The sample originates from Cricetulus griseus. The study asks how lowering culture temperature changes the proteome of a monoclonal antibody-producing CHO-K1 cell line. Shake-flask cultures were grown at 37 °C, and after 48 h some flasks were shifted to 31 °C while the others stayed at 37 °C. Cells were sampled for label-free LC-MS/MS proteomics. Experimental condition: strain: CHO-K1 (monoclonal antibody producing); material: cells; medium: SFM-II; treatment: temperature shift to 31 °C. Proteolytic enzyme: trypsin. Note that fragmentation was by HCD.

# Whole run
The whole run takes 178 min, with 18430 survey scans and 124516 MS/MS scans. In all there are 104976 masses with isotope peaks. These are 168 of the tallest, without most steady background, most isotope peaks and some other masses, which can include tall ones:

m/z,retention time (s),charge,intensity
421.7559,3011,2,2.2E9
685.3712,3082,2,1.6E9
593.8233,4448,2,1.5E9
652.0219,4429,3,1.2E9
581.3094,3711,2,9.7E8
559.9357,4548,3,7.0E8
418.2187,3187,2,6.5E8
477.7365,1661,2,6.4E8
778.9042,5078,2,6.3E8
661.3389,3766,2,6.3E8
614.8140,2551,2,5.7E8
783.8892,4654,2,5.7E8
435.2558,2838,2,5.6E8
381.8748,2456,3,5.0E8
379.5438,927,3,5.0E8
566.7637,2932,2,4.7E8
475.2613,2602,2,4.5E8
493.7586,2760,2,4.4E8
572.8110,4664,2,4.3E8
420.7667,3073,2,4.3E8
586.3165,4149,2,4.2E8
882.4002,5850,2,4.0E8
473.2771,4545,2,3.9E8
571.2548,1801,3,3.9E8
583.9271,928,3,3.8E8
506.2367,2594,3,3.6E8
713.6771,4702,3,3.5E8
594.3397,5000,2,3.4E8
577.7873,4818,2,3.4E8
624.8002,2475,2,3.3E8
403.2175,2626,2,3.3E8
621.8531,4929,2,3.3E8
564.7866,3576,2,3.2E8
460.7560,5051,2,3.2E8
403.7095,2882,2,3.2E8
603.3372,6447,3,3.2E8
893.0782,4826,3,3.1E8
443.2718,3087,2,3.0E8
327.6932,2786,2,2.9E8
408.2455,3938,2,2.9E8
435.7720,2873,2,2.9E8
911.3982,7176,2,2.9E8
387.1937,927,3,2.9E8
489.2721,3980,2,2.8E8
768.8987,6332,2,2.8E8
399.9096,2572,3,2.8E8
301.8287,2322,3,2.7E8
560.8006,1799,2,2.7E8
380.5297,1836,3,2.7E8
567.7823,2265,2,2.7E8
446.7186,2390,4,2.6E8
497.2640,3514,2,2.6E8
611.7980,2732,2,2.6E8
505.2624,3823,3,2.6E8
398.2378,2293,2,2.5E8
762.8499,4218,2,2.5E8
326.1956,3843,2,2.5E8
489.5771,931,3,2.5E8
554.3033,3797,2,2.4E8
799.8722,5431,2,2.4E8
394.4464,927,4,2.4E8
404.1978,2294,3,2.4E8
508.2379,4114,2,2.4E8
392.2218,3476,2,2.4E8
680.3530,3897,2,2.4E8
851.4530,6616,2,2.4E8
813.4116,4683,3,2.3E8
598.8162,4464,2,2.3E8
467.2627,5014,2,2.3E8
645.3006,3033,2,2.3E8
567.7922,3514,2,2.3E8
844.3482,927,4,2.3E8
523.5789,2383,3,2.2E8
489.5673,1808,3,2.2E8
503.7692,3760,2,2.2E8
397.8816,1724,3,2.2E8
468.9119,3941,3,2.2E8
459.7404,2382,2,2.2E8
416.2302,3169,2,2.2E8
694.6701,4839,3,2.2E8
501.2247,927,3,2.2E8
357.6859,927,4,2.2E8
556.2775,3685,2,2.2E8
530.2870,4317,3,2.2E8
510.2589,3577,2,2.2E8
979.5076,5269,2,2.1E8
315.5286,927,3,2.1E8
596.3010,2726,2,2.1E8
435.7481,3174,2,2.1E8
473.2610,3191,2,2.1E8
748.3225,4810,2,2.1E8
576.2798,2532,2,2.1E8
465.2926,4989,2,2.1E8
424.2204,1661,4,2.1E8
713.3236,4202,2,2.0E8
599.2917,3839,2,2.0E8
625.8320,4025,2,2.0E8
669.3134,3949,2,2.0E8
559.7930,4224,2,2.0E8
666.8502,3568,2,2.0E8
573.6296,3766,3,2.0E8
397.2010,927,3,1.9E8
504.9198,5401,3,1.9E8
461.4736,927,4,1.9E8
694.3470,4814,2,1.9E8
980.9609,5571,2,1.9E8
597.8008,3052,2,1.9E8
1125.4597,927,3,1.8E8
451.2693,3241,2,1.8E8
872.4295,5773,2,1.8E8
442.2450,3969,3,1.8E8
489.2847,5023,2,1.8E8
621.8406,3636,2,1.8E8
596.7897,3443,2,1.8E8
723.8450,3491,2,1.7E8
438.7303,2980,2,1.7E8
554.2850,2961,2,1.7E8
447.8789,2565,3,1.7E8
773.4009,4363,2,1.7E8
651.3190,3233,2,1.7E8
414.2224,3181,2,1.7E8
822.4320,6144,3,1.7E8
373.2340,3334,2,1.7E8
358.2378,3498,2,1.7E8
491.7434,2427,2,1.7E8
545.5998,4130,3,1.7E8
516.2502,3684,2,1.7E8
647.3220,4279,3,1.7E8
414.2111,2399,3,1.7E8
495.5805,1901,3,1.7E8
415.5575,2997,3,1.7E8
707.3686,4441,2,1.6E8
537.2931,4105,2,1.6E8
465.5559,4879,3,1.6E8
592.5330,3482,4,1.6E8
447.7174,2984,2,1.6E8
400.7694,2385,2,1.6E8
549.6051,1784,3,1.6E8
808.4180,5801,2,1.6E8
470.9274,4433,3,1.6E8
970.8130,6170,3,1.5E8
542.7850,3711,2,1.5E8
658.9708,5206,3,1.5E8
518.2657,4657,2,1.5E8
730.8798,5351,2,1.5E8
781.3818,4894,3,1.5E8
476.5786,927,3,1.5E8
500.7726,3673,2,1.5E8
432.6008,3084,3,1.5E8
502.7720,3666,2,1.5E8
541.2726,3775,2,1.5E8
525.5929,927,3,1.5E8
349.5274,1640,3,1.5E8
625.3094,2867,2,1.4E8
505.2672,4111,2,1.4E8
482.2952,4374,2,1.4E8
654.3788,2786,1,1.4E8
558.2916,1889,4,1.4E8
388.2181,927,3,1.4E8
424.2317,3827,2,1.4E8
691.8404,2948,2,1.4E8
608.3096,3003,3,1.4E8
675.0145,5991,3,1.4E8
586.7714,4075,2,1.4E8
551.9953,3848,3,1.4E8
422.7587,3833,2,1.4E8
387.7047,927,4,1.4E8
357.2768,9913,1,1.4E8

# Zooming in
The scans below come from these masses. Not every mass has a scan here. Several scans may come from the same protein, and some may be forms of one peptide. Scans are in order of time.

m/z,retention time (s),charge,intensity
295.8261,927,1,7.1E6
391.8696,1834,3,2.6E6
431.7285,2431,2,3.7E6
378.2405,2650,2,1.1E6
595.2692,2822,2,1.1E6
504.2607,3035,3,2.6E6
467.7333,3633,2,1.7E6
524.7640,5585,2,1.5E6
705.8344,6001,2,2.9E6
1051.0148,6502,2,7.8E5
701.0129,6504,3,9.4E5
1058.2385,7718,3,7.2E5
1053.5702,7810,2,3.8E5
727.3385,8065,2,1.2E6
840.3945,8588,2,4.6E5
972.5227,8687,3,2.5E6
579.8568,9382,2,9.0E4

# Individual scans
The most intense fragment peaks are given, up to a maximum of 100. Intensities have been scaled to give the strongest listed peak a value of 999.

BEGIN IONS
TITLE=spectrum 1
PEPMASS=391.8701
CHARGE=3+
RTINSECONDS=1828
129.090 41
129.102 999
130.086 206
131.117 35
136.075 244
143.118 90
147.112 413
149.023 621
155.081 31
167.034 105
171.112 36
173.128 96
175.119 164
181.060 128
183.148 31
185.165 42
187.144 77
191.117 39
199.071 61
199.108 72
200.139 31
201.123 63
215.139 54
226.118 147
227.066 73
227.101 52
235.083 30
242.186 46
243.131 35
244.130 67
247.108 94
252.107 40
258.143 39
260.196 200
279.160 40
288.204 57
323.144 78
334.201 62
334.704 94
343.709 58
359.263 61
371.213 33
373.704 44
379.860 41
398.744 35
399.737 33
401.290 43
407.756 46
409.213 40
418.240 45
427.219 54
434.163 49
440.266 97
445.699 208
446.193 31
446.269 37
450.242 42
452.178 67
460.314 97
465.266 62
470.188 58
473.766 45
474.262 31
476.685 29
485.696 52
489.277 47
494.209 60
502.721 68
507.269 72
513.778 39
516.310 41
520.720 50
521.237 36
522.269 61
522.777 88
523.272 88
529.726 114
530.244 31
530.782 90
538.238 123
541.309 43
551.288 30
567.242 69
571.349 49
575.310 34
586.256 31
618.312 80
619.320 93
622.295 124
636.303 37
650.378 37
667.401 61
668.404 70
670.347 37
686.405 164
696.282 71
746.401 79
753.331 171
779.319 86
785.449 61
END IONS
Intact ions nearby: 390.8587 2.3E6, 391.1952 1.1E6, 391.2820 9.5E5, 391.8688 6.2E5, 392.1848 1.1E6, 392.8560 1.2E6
Peak identities:
129.102 → y1-H2O
130.086 → y1-NH3
147.112 → y1
227.066 → b2-H2O
242.186 → y2-H2O
260.196 → y2
334.704 → y6-H2O++
343.709 → y6++
359.263 → y3
398.744 → y7-H2O++
407.756 → y7++
427.219 → int PETV
460.314 → y4
465.266 → y8++
470.188 → b4-H2O
513.778 → y9-H2O++
522.777 → y9++
567.242 → b5-H2O
571.349 → y5-H2O
668.404 → y6-H2O
686.405 → y6
696.282 → b6-H2O
ID: EDDKPETVIK (confidence 99%)
Source protein: GTP:AMP phosphotransferase AK3, mitochondrial (Ak3, G3HS21)

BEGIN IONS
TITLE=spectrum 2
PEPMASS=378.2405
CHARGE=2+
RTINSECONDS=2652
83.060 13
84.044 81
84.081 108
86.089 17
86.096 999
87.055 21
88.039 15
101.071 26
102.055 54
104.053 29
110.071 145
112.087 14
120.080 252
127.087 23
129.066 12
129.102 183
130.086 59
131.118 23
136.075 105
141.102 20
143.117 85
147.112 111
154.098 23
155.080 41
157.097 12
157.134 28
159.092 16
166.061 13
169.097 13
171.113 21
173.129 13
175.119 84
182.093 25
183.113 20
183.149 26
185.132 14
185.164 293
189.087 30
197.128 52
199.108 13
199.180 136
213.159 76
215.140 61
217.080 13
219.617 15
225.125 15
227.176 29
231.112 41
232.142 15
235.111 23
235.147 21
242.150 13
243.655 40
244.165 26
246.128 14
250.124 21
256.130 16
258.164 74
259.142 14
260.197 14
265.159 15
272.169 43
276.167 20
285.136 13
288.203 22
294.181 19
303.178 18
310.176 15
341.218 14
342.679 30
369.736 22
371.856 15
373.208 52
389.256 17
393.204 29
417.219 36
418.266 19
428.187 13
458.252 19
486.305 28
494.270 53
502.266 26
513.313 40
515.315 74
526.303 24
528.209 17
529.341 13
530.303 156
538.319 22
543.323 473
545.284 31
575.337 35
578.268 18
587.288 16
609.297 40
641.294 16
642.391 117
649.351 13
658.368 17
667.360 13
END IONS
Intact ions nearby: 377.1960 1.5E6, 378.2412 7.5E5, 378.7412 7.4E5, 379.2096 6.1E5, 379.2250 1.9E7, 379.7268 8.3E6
Peak identities:
86.096 → immonium L/I
112.087 → immonium R-NH3
127.087 → int GP-CO
129.102 → int VG-CO
155.080 → int GP
157.097 → int VG
175.119 → y1
185.164 → a2
197.128 → int LT-H2O
213.159 → b2
215.140 → int LT
243.655 → y4++
259.142 → y2-NH3
272.169 → y5++
276.167 → y2
369.736 → prec-NH3++
389.256 → y3
486.305 → y4
526.303 → y5-NH3
543.323 → y5
642.391 → y6
ID: IVGPLTR (confidence 98%)
Source protein: Ephrin type-A receptor 2 (Epha2, A0A9J7FB39)

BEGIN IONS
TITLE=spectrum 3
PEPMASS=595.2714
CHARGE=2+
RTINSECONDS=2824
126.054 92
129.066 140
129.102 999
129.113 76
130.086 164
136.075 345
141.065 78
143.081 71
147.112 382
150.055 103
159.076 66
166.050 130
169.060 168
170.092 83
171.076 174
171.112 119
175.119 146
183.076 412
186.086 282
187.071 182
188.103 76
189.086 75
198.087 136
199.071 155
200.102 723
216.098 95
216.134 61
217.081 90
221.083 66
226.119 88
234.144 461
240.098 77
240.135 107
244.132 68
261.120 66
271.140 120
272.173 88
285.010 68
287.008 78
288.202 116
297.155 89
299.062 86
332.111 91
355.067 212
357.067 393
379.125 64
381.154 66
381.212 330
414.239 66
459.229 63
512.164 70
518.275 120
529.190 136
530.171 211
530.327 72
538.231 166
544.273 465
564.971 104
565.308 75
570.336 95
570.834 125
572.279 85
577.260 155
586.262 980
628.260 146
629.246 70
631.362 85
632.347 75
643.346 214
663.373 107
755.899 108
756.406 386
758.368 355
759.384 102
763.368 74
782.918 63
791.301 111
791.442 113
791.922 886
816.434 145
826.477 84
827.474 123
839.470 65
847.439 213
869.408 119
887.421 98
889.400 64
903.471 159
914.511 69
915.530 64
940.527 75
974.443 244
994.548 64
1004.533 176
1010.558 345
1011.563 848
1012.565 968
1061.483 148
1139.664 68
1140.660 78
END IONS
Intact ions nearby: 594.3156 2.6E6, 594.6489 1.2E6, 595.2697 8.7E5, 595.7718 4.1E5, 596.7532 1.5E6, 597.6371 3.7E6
Peak identities:
129.102 → y1-H2O
130.086 → y1-NH3
136.075 → immonium Y
147.112 → y1
188.103 → a2
198.087 → b2-H2O
199.071 → b2-NH3
216.098 → b2
216.134 → y2-H2O
234.144 → y2
332.111 → int SED
381.212 → y3
529.190 → b5-H2O
530.171 → b5-NH3
544.273 → y4
586.262 → prec-H2O++
628.260 → b6-H2O
643.346 → y5
758.368 → y6
869.408 → y7-H2O
974.443 → y8
1061.483 → y9
ID: QSSEDVYFSK (confidence 99%)
Source protein: Ephrin type-A receptor 2 (Epha2, A0A9J7FB39)
Looks chimeric with: AQAGEGQKPSPAQLELR, charge 3, m/z 593.98; its peaks: y1 175.119, b2 200.102, b3 271.140, y2 288.202, y4 530.327, y7 826.477, y9 1010.558

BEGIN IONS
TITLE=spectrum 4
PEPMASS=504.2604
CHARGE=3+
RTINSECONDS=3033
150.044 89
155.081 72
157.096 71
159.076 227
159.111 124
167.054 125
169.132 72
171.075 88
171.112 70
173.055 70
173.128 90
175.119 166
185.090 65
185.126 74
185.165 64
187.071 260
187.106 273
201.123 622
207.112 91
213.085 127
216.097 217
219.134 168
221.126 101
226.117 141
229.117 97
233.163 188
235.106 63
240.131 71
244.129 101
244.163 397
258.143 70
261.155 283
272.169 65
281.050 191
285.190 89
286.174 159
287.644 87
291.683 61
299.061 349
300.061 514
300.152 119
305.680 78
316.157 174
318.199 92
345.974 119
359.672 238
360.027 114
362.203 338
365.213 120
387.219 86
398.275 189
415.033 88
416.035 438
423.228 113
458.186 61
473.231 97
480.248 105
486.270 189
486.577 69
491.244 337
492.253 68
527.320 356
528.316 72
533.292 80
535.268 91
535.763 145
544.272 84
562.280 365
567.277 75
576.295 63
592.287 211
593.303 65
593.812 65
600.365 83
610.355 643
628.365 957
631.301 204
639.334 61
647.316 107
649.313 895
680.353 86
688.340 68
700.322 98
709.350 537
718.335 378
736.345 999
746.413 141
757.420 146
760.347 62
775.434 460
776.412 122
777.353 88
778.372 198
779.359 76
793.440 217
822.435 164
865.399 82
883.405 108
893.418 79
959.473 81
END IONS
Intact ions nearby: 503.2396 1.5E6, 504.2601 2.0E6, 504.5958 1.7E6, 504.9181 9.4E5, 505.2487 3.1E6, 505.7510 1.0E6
Peak identities:
157.096 → int GV
159.076 → int GT
207.112 → int FS-CO
216.097 → int TN
235.106 → int FS
244.129 → y2-NH3
261.155 → y2
285.190 → b3
287.644 → y5-H2O++
305.680 → b6-H2O++
316.157 → y6-H2O++
359.672 → y7-H2O++
362.203 → y3
398.275 → b4
423.228 → b8-NH3++
473.231 → y4-H2O
491.244 → y4
527.320 → b5
592.287 → y5
600.365 → a6
610.355 → b6-H2O
628.365 → b6
631.301 → y6-H2O
649.313 → y6
718.335 → y7-H2O
736.345 → y7
757.420 → b7-H2O
775.434 → b7
865.399 → y8-H2O
883.405 → y8
ID: KGVLETFSGTETNK (confidence 99%)
Source protein: GTP:AMP phosphotransferase AK3, mitochondrial (Ak3, G3HS21)

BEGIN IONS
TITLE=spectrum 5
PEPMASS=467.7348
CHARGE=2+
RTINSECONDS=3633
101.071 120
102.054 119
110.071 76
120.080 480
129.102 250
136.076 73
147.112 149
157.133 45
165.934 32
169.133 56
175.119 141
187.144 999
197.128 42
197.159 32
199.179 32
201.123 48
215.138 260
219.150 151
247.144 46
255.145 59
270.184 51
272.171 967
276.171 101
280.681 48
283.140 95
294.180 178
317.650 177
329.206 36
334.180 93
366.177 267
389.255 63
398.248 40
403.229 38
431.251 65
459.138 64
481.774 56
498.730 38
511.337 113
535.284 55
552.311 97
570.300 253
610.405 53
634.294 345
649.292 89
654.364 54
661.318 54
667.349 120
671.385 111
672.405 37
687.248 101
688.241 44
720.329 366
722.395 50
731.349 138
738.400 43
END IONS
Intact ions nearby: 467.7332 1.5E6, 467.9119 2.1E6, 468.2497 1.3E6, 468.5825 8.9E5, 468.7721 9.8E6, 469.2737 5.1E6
Peak identities:
120.080 → immonium F
175.119 → y1
187.144 → a2
197.128 → b2-H2O
215.138 → b2
255.145 → y2-NH3
272.171 → y2
649.292 → y5
720.329 → y6
ID: TLADFDPR (confidence 65%)
Source protein: Ephrin type-A receptor 2 (Epha2, A0A9J7FB39), if the peptide is right
Looks chimeric with: RIQLVEEELDR, charge 3, m/z 467.25; its peaks: b3 398.248, y3 403.229, b4 511.337, b5 610.405, y5 661.318

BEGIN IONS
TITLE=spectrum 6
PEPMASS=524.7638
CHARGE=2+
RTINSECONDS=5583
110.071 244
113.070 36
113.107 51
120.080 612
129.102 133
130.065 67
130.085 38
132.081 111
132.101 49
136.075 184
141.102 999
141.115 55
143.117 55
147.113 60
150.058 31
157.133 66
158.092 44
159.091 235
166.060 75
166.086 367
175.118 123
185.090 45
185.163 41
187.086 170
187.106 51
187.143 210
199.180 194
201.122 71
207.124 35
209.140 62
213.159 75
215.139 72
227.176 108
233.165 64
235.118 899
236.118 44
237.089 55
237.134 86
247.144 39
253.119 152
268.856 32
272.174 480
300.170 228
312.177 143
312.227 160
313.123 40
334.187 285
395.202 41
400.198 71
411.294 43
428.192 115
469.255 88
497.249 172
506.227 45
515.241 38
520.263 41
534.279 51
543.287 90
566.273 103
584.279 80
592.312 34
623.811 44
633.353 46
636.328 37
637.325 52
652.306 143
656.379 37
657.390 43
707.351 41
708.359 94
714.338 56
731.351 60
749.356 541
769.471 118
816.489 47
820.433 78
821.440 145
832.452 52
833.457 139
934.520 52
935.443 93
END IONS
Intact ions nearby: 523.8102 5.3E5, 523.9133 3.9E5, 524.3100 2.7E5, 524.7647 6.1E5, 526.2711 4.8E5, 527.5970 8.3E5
Peak identities:
110.071 → immonium H
120.080 → immonium F
136.075 → immonium Y
159.091 → immonium W
166.086 → y1
253.119 → y2
272.174 → a2
300.170 → b2
334.187 → int PHV
400.198 → int HVY
497.249 → int PHVY
515.241 → y4
520.263 → int WPHV
534.279 → b4
584.279 → int PHVYS
633.353 → b5
652.306 → y5
731.351 → y6-H2O
749.356 → y6
935.443 → y7
ID: IWPHVYSF (confidence 99%)
Source protein: GTP:AMP phosphotransferase AK3, mitochondrial (Ak3, G3HS21)

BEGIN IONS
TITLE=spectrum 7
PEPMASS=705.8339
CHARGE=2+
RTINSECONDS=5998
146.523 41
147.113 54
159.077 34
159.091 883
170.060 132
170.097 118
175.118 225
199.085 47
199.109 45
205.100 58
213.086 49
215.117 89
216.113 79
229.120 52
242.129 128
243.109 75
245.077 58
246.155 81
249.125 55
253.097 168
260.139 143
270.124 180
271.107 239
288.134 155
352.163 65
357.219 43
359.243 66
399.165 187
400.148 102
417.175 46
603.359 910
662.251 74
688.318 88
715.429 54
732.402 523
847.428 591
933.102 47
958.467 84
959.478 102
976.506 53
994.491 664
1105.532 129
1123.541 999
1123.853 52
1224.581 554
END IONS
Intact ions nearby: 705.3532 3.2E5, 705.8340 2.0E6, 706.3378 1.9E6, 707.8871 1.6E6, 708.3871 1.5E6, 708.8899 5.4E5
Peak identities:
159.091 → immonium W
175.118 → y1
245.077 → int DE
246.155 → y2
260.139 → a2
270.124 → b2-H2O
288.134 → b2
359.243 → y3
399.165 → b3-H2O
417.175 → b3
603.359 → y5
732.402 → y6
847.428 → y7
994.491 → y8
1105.532 → y9-H2O
1123.541 → y9
1224.581 → y10
ID: WTEFDEPFLAR (confidence 99%)
Source protein: Pachytene checkpoint protein 2 homolog (Trip13, A0A8C2LH85)

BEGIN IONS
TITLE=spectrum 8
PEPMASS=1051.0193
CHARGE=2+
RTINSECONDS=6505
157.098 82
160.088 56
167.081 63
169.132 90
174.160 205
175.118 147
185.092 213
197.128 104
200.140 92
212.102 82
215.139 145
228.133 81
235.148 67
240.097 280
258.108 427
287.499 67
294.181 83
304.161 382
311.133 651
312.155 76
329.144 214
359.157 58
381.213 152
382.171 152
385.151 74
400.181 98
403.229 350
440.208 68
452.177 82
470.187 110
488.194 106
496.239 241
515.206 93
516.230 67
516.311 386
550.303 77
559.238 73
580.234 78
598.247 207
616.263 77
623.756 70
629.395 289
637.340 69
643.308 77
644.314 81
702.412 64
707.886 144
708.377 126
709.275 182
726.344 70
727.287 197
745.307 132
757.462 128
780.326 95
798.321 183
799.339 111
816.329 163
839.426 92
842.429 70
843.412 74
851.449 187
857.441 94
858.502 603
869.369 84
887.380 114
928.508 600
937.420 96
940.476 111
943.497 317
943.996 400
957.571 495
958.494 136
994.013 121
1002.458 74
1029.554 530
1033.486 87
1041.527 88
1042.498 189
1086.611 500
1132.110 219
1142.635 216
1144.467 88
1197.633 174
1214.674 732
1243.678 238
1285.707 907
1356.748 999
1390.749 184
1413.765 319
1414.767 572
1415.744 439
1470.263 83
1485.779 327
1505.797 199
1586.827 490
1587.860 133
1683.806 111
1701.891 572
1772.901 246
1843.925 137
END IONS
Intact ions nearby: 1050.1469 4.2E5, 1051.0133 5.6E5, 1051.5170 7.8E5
Peak identities:
175.118 → y1
240.097 → b2-H2O
258.108 → b2
304.161 → y2
311.133 → b3-H2O
329.144 → b3
359.157 → int AADT
382.171 → b4-H2O
400.181 → b4
403.229 → y3
515.206 → b5
516.311 → y4
598.247 → b6-H2O
616.263 → b6
629.395 → y5
727.287 → b7-H2O
745.307 → b7
757.462 → y6
798.321 → b8-H2O
816.329 → b8
842.429 → y15-H2O++
851.449 → y15++
858.502 → y7
869.369 → b9-H2O
887.380 → b9
957.571 → y8
1042.498 → prec-NH3++
1086.611 → y9
1144.467 → b11
1197.633 → y10-NH3
1214.674 → y10
1285.707 → y11
1356.748 → y12
1485.779 → y13
1586.827 → y14
1701.891 → y15
1772.901 → y16
1843.925 → y17
ID: EQAADTEAAQEVTQLLVER (confidence 99%)
Source protein: AP-3 complex subunit delta-1 (Ap3d1, G3HFA8)
Looks chimeric with: LTPSPVDFTITPETLQNVK, charge 2, m/z 1050.57; its peaks: b2 215.139, y6 702.412, b8 857.441, y8 928.508, y9 1029.554, y10 1142.635, y11 1243.678, y12 1390.749

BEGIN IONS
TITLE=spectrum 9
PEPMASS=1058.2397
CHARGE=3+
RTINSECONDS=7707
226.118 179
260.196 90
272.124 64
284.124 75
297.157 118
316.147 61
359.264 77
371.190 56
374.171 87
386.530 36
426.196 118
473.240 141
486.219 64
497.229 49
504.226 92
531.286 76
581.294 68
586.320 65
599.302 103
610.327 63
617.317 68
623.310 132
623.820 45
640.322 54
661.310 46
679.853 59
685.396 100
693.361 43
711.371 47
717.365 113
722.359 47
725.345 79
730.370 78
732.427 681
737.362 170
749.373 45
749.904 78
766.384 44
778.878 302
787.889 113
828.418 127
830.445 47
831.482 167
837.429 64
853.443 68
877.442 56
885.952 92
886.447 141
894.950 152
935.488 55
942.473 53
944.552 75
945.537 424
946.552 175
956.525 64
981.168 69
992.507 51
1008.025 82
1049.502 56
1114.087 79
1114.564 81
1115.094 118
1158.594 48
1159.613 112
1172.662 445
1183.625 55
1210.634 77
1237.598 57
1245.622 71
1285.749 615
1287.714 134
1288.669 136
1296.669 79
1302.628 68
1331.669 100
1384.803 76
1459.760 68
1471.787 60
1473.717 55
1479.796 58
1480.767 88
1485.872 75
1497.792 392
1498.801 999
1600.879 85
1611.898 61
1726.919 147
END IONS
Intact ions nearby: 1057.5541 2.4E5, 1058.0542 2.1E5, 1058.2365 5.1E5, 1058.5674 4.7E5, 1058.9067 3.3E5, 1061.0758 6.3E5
Peak identities:
260.196 → y2
272.124 → int AEA
297.157 → int PQA
316.147 → int DTV
359.264 → y3
374.171 → int PFE
426.196 → int PQAE
473.240 → int VPFE
586.320 → int PFEVI
623.310 → b6-NH3
640.322 → b6
693.361 → b7-H2O
711.371 → b7
730.370 → b13++
732.427 → y6
831.482 → y7
885.952 → b16-H2O++
886.447 → b16-NH3++
894.950 → b16++
935.488 → b17-H2O++
945.537 → y8
992.507 → b18-NH3++
1172.662 → y10
1285.749 → y11
1331.669 → b12
1384.803 → y12
1459.760 → b13
1479.796 → y26++
1485.872 → y13
1600.879 → y14
ID: TLPQAEALDKTYQIDTVINLNVPFEVIK (confidence 99%)
Source protein: GTP:AMP phosphotransferase AK3, mitochondrial (Ak3, G3HS21)
Looks chimeric with: TSTVDLPIESQLLWQLDR, charge 2, m/z 1057.55; its peaks: b5 504.226, y4 531.286, y5 717.365, y6 830.445, y12 1497.792

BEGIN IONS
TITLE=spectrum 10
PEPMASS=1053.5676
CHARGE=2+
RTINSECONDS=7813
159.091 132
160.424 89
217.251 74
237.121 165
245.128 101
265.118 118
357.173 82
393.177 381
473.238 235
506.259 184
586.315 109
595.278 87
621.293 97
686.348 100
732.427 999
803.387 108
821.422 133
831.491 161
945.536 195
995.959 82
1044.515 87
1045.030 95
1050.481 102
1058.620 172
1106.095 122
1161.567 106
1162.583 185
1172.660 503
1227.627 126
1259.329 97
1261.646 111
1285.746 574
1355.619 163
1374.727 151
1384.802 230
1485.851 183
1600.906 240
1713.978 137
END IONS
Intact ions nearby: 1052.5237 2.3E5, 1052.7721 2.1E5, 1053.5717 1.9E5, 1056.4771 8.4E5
Relative to scan 9, this peptide measures about 1066.58 Da lighter. Recurring here: scan 9's y6, y7, y8, y10, y11, y12, y13 and y14. Shifted by that mass: scan 9's b13 to 393.177 (b3 here).
Peak identities:
237.121 → a2
245.128 → int PF
265.118 → b2
357.173 → int QID
393.177 → b3
473.238 → int VPFE
506.259 → b4
621.293 → b5
732.427 → y6
803.387 → b7-H2O
831.491 → y7
945.536 → y8
1058.620 → y9
1172.660 → y10
1285.746 → y11
1374.727 → b12
1384.802 → y12
1485.851 → y13
1600.906 → y14
1713.978 → y15
ID: TYQIDTVINLNVPFEVIK (confidence 99%)
Source protein: GTP:AMP phosphotransferase AK3, mitochondrial (Ak3, G3HS21)

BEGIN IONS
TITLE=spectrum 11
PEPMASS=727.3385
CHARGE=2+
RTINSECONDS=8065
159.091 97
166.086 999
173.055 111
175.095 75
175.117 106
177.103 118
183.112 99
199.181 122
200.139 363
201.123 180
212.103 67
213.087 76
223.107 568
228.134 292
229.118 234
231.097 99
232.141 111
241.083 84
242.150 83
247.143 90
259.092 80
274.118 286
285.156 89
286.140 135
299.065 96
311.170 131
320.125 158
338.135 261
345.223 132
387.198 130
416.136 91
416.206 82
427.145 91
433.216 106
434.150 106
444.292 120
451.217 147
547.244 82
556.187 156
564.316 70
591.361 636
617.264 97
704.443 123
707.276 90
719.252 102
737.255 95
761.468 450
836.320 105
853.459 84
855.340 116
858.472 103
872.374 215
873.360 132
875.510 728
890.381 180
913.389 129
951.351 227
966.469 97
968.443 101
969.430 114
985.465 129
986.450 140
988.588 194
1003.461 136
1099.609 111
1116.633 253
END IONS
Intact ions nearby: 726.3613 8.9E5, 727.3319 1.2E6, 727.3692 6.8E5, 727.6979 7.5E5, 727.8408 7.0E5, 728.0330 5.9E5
Peak identities:
159.091 → immonium W
166.086 → y1
200.139 → a2
223.107 → y2
228.134 → b2
286.140 → int LDG
311.170 → b3-H2O
320.125 → y3-H2O
338.135 → y3
416.136 → int C[+57.0215]SW-H2O
434.150 → int C[+57.0215]SW
451.217 → y4
617.264 → b5
872.374 → b7-H2O
873.360 → b7-NH3
890.381 → b7
985.465 → b8-H2O
986.450 → b8-NH3
1003.461 → b8
ID: NLTQC[+57.0215]SWLLDGF (confidence 99%)
Source protein: GTP:AMP phosphotransferase AK3, mitochondrial (Ak3, G3HS21)

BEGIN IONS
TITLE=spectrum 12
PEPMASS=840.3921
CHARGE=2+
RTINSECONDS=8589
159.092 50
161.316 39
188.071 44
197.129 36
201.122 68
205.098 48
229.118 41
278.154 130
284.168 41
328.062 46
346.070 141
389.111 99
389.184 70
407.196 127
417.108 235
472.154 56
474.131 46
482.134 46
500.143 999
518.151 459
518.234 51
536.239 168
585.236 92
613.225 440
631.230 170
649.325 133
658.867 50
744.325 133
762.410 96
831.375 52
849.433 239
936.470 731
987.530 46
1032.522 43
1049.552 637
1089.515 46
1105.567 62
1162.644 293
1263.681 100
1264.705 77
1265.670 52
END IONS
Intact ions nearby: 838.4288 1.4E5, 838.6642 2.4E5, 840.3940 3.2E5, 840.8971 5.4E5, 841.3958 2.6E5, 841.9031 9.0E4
Peak identities:
201.122 → int LS
278.154 → y2
328.062 → b3-H2O
346.070 → b3
389.111 → a4
389.184 → y3-H2O
407.196 → y3
417.108 → b4
500.143 → b5-H2O
518.151 → b5
518.234 → y4-H2O
536.239 → y4
613.225 → b6-H2O
631.230 → b6
649.325 → y5
658.867 → y12-H2O++
744.325 → b7
762.410 → y6
849.433 → y7
936.470 → y8
1032.522 → y9-NH3
1049.552 → y9
1162.644 → y10
1263.681 → y11
ID: C[+39.9949]SDATLLSSLLEEMK (confidence 70%)
Source protein: AP-3 complex subunit delta-1 (Ap3d1, G3HFA8), if the peptide is right

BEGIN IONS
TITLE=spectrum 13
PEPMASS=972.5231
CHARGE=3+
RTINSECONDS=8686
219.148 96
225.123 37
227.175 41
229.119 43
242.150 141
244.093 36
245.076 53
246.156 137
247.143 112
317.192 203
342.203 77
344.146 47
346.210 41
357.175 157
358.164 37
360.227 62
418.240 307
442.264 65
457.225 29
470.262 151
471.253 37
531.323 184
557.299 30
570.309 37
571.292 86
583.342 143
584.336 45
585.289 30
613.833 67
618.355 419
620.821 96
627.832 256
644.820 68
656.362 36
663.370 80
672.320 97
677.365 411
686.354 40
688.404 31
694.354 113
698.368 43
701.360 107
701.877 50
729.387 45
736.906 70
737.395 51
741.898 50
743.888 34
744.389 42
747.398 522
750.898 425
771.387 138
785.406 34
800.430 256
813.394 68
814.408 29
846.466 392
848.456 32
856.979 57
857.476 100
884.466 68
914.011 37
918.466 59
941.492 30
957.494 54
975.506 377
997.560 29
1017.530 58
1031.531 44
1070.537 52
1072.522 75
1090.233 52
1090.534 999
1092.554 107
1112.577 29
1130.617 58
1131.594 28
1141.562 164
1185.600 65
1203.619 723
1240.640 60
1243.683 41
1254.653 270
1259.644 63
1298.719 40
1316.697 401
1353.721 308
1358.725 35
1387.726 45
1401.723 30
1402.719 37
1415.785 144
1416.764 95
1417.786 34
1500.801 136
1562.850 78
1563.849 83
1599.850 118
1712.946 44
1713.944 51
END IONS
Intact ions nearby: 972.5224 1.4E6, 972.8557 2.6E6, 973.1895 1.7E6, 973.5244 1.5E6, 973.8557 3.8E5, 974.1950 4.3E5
Peak identities:
219.148 → int VF-CO
225.123 → b2-NH3
227.175 → int LI
229.119 → int DL
242.150 → b2
244.093 → int QD
245.076 → int DE
246.156 → y2
247.143 → int VF
317.192 → y3
342.203 → int DLI
344.146 → int IDD
346.210 → int VFV
357.175 → b3
360.227 → int LVF
418.240 → y4
442.264 → a4
457.225 → int DLID
470.262 → b4
471.253 → b8++
531.323 → y5
571.292 → b10++
583.342 → b5
618.355 → y6
627.832 → b11++
677.365 → b12++
698.368 → b6
729.387 → y7-H2O
741.898 → b13-H2O++
747.398 → y7
750.898 → b13++
785.406 → a7
800.430 → b14++
813.394 → b7
846.466 → y8
848.456 → b15-NH3++
856.979 → b15++
857.476 → b15++ 13C
941.492 → b8
957.494 → y9-H2O
975.506 → y9
1070.537 → b9
1072.522 → y10-H2O
1090.534 → y10
1141.562 → b10
1185.600 → y11-H2O
1203.619 → y11
1254.653 → b11
1316.697 → y12
1353.721 → b12
1401.723 → y25++
1415.785 → y13
1500.801 → b13
1562.850 → y14
1563.849 → y14 13C
1599.850 → b14
1712.946 → b15
1713.944 → b15 13C
ID: IQDLIDDKEALVFVLIDEVESLTAAR (confidence 99%)
Source protein: Pachytene checkpoint protein 2 homolog (Trip13, A0A8C2LH85)

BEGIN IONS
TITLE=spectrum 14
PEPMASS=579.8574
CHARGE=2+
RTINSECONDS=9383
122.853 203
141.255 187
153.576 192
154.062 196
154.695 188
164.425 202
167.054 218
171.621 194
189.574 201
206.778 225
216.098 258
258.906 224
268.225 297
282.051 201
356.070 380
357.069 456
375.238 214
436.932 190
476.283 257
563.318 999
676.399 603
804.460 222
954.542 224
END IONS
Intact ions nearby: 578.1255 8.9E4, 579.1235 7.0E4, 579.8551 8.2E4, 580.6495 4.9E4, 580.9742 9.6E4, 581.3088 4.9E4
Peak identities:
375.238 → y3
476.283 → y4
ID: IIDRAITSLR at M+1 (confidence 60%)
Source protein: Pre-mRNA-processing factor 6 (LOC100767706, A0A8C2MW44), if the peptide is right

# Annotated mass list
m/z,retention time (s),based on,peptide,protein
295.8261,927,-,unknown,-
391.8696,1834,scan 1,EDDKPETVIK,Ak3
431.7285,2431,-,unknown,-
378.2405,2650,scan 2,IVGPLTR,Epha2
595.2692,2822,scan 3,QSSEDVYFSK,Epha2
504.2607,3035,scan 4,KGVLETFSGTETNK,Ak3
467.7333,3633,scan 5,TLADFDPR (uncertain),"Epha2, if the peptide is right"
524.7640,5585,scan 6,IWPHVYSF,Ak3
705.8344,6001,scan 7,WTEFDEPFLAR,Trip13
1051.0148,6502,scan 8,EQAADTEAAQEVTQLLVER,Ap3d1
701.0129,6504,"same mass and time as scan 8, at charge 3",EQAADTEAAQEVTQLLVER,Ap3d1
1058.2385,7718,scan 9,TLPQAEALDKTYQIDTVINLNVPFEVIK,Ak3
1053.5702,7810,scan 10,TYQIDTVINLNVPFEVIK,Ak3
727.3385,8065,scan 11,NLTQC[+57.0215]SWLLDGF,Ak3
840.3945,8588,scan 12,C[+39.9949]SDATLLSSLLEEMK (uncertain),"Ap3d1, if the peptide is right"
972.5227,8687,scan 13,IQDLIDDKEALVFVLIDEVESLTAAR,Trip13
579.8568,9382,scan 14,IIDRAITSLR at M+1 (uncertain),"Pre-mRNA-processing factor 6 (A0A8C2MW44), if the peptide is right"

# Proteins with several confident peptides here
- Scans 1, 4, 6, 9, 10 and 11: 6 peptides of GTP:AMP phosphotransferase AK3, mitochondrial (Ak3, G3HS21). These scans cover residues 81-92, 95-122, 162-171 and 190-211 of its 227 residues.
- Scans 2 and 3: 2 peptides of Ephrin type-A receptor 2 (Epha2, A0A9J7FB39). These scans cover residues 168-174 and 570-579 of its 977 residues. Scan 5 may belong here too.
- Scans 7 and 13: 2 peptides of Pachytene checkpoint protein 2 homolog (Trip13, A0A8C2LH85). These scans cover residues 58-68 and 236-261 of its 432 residues.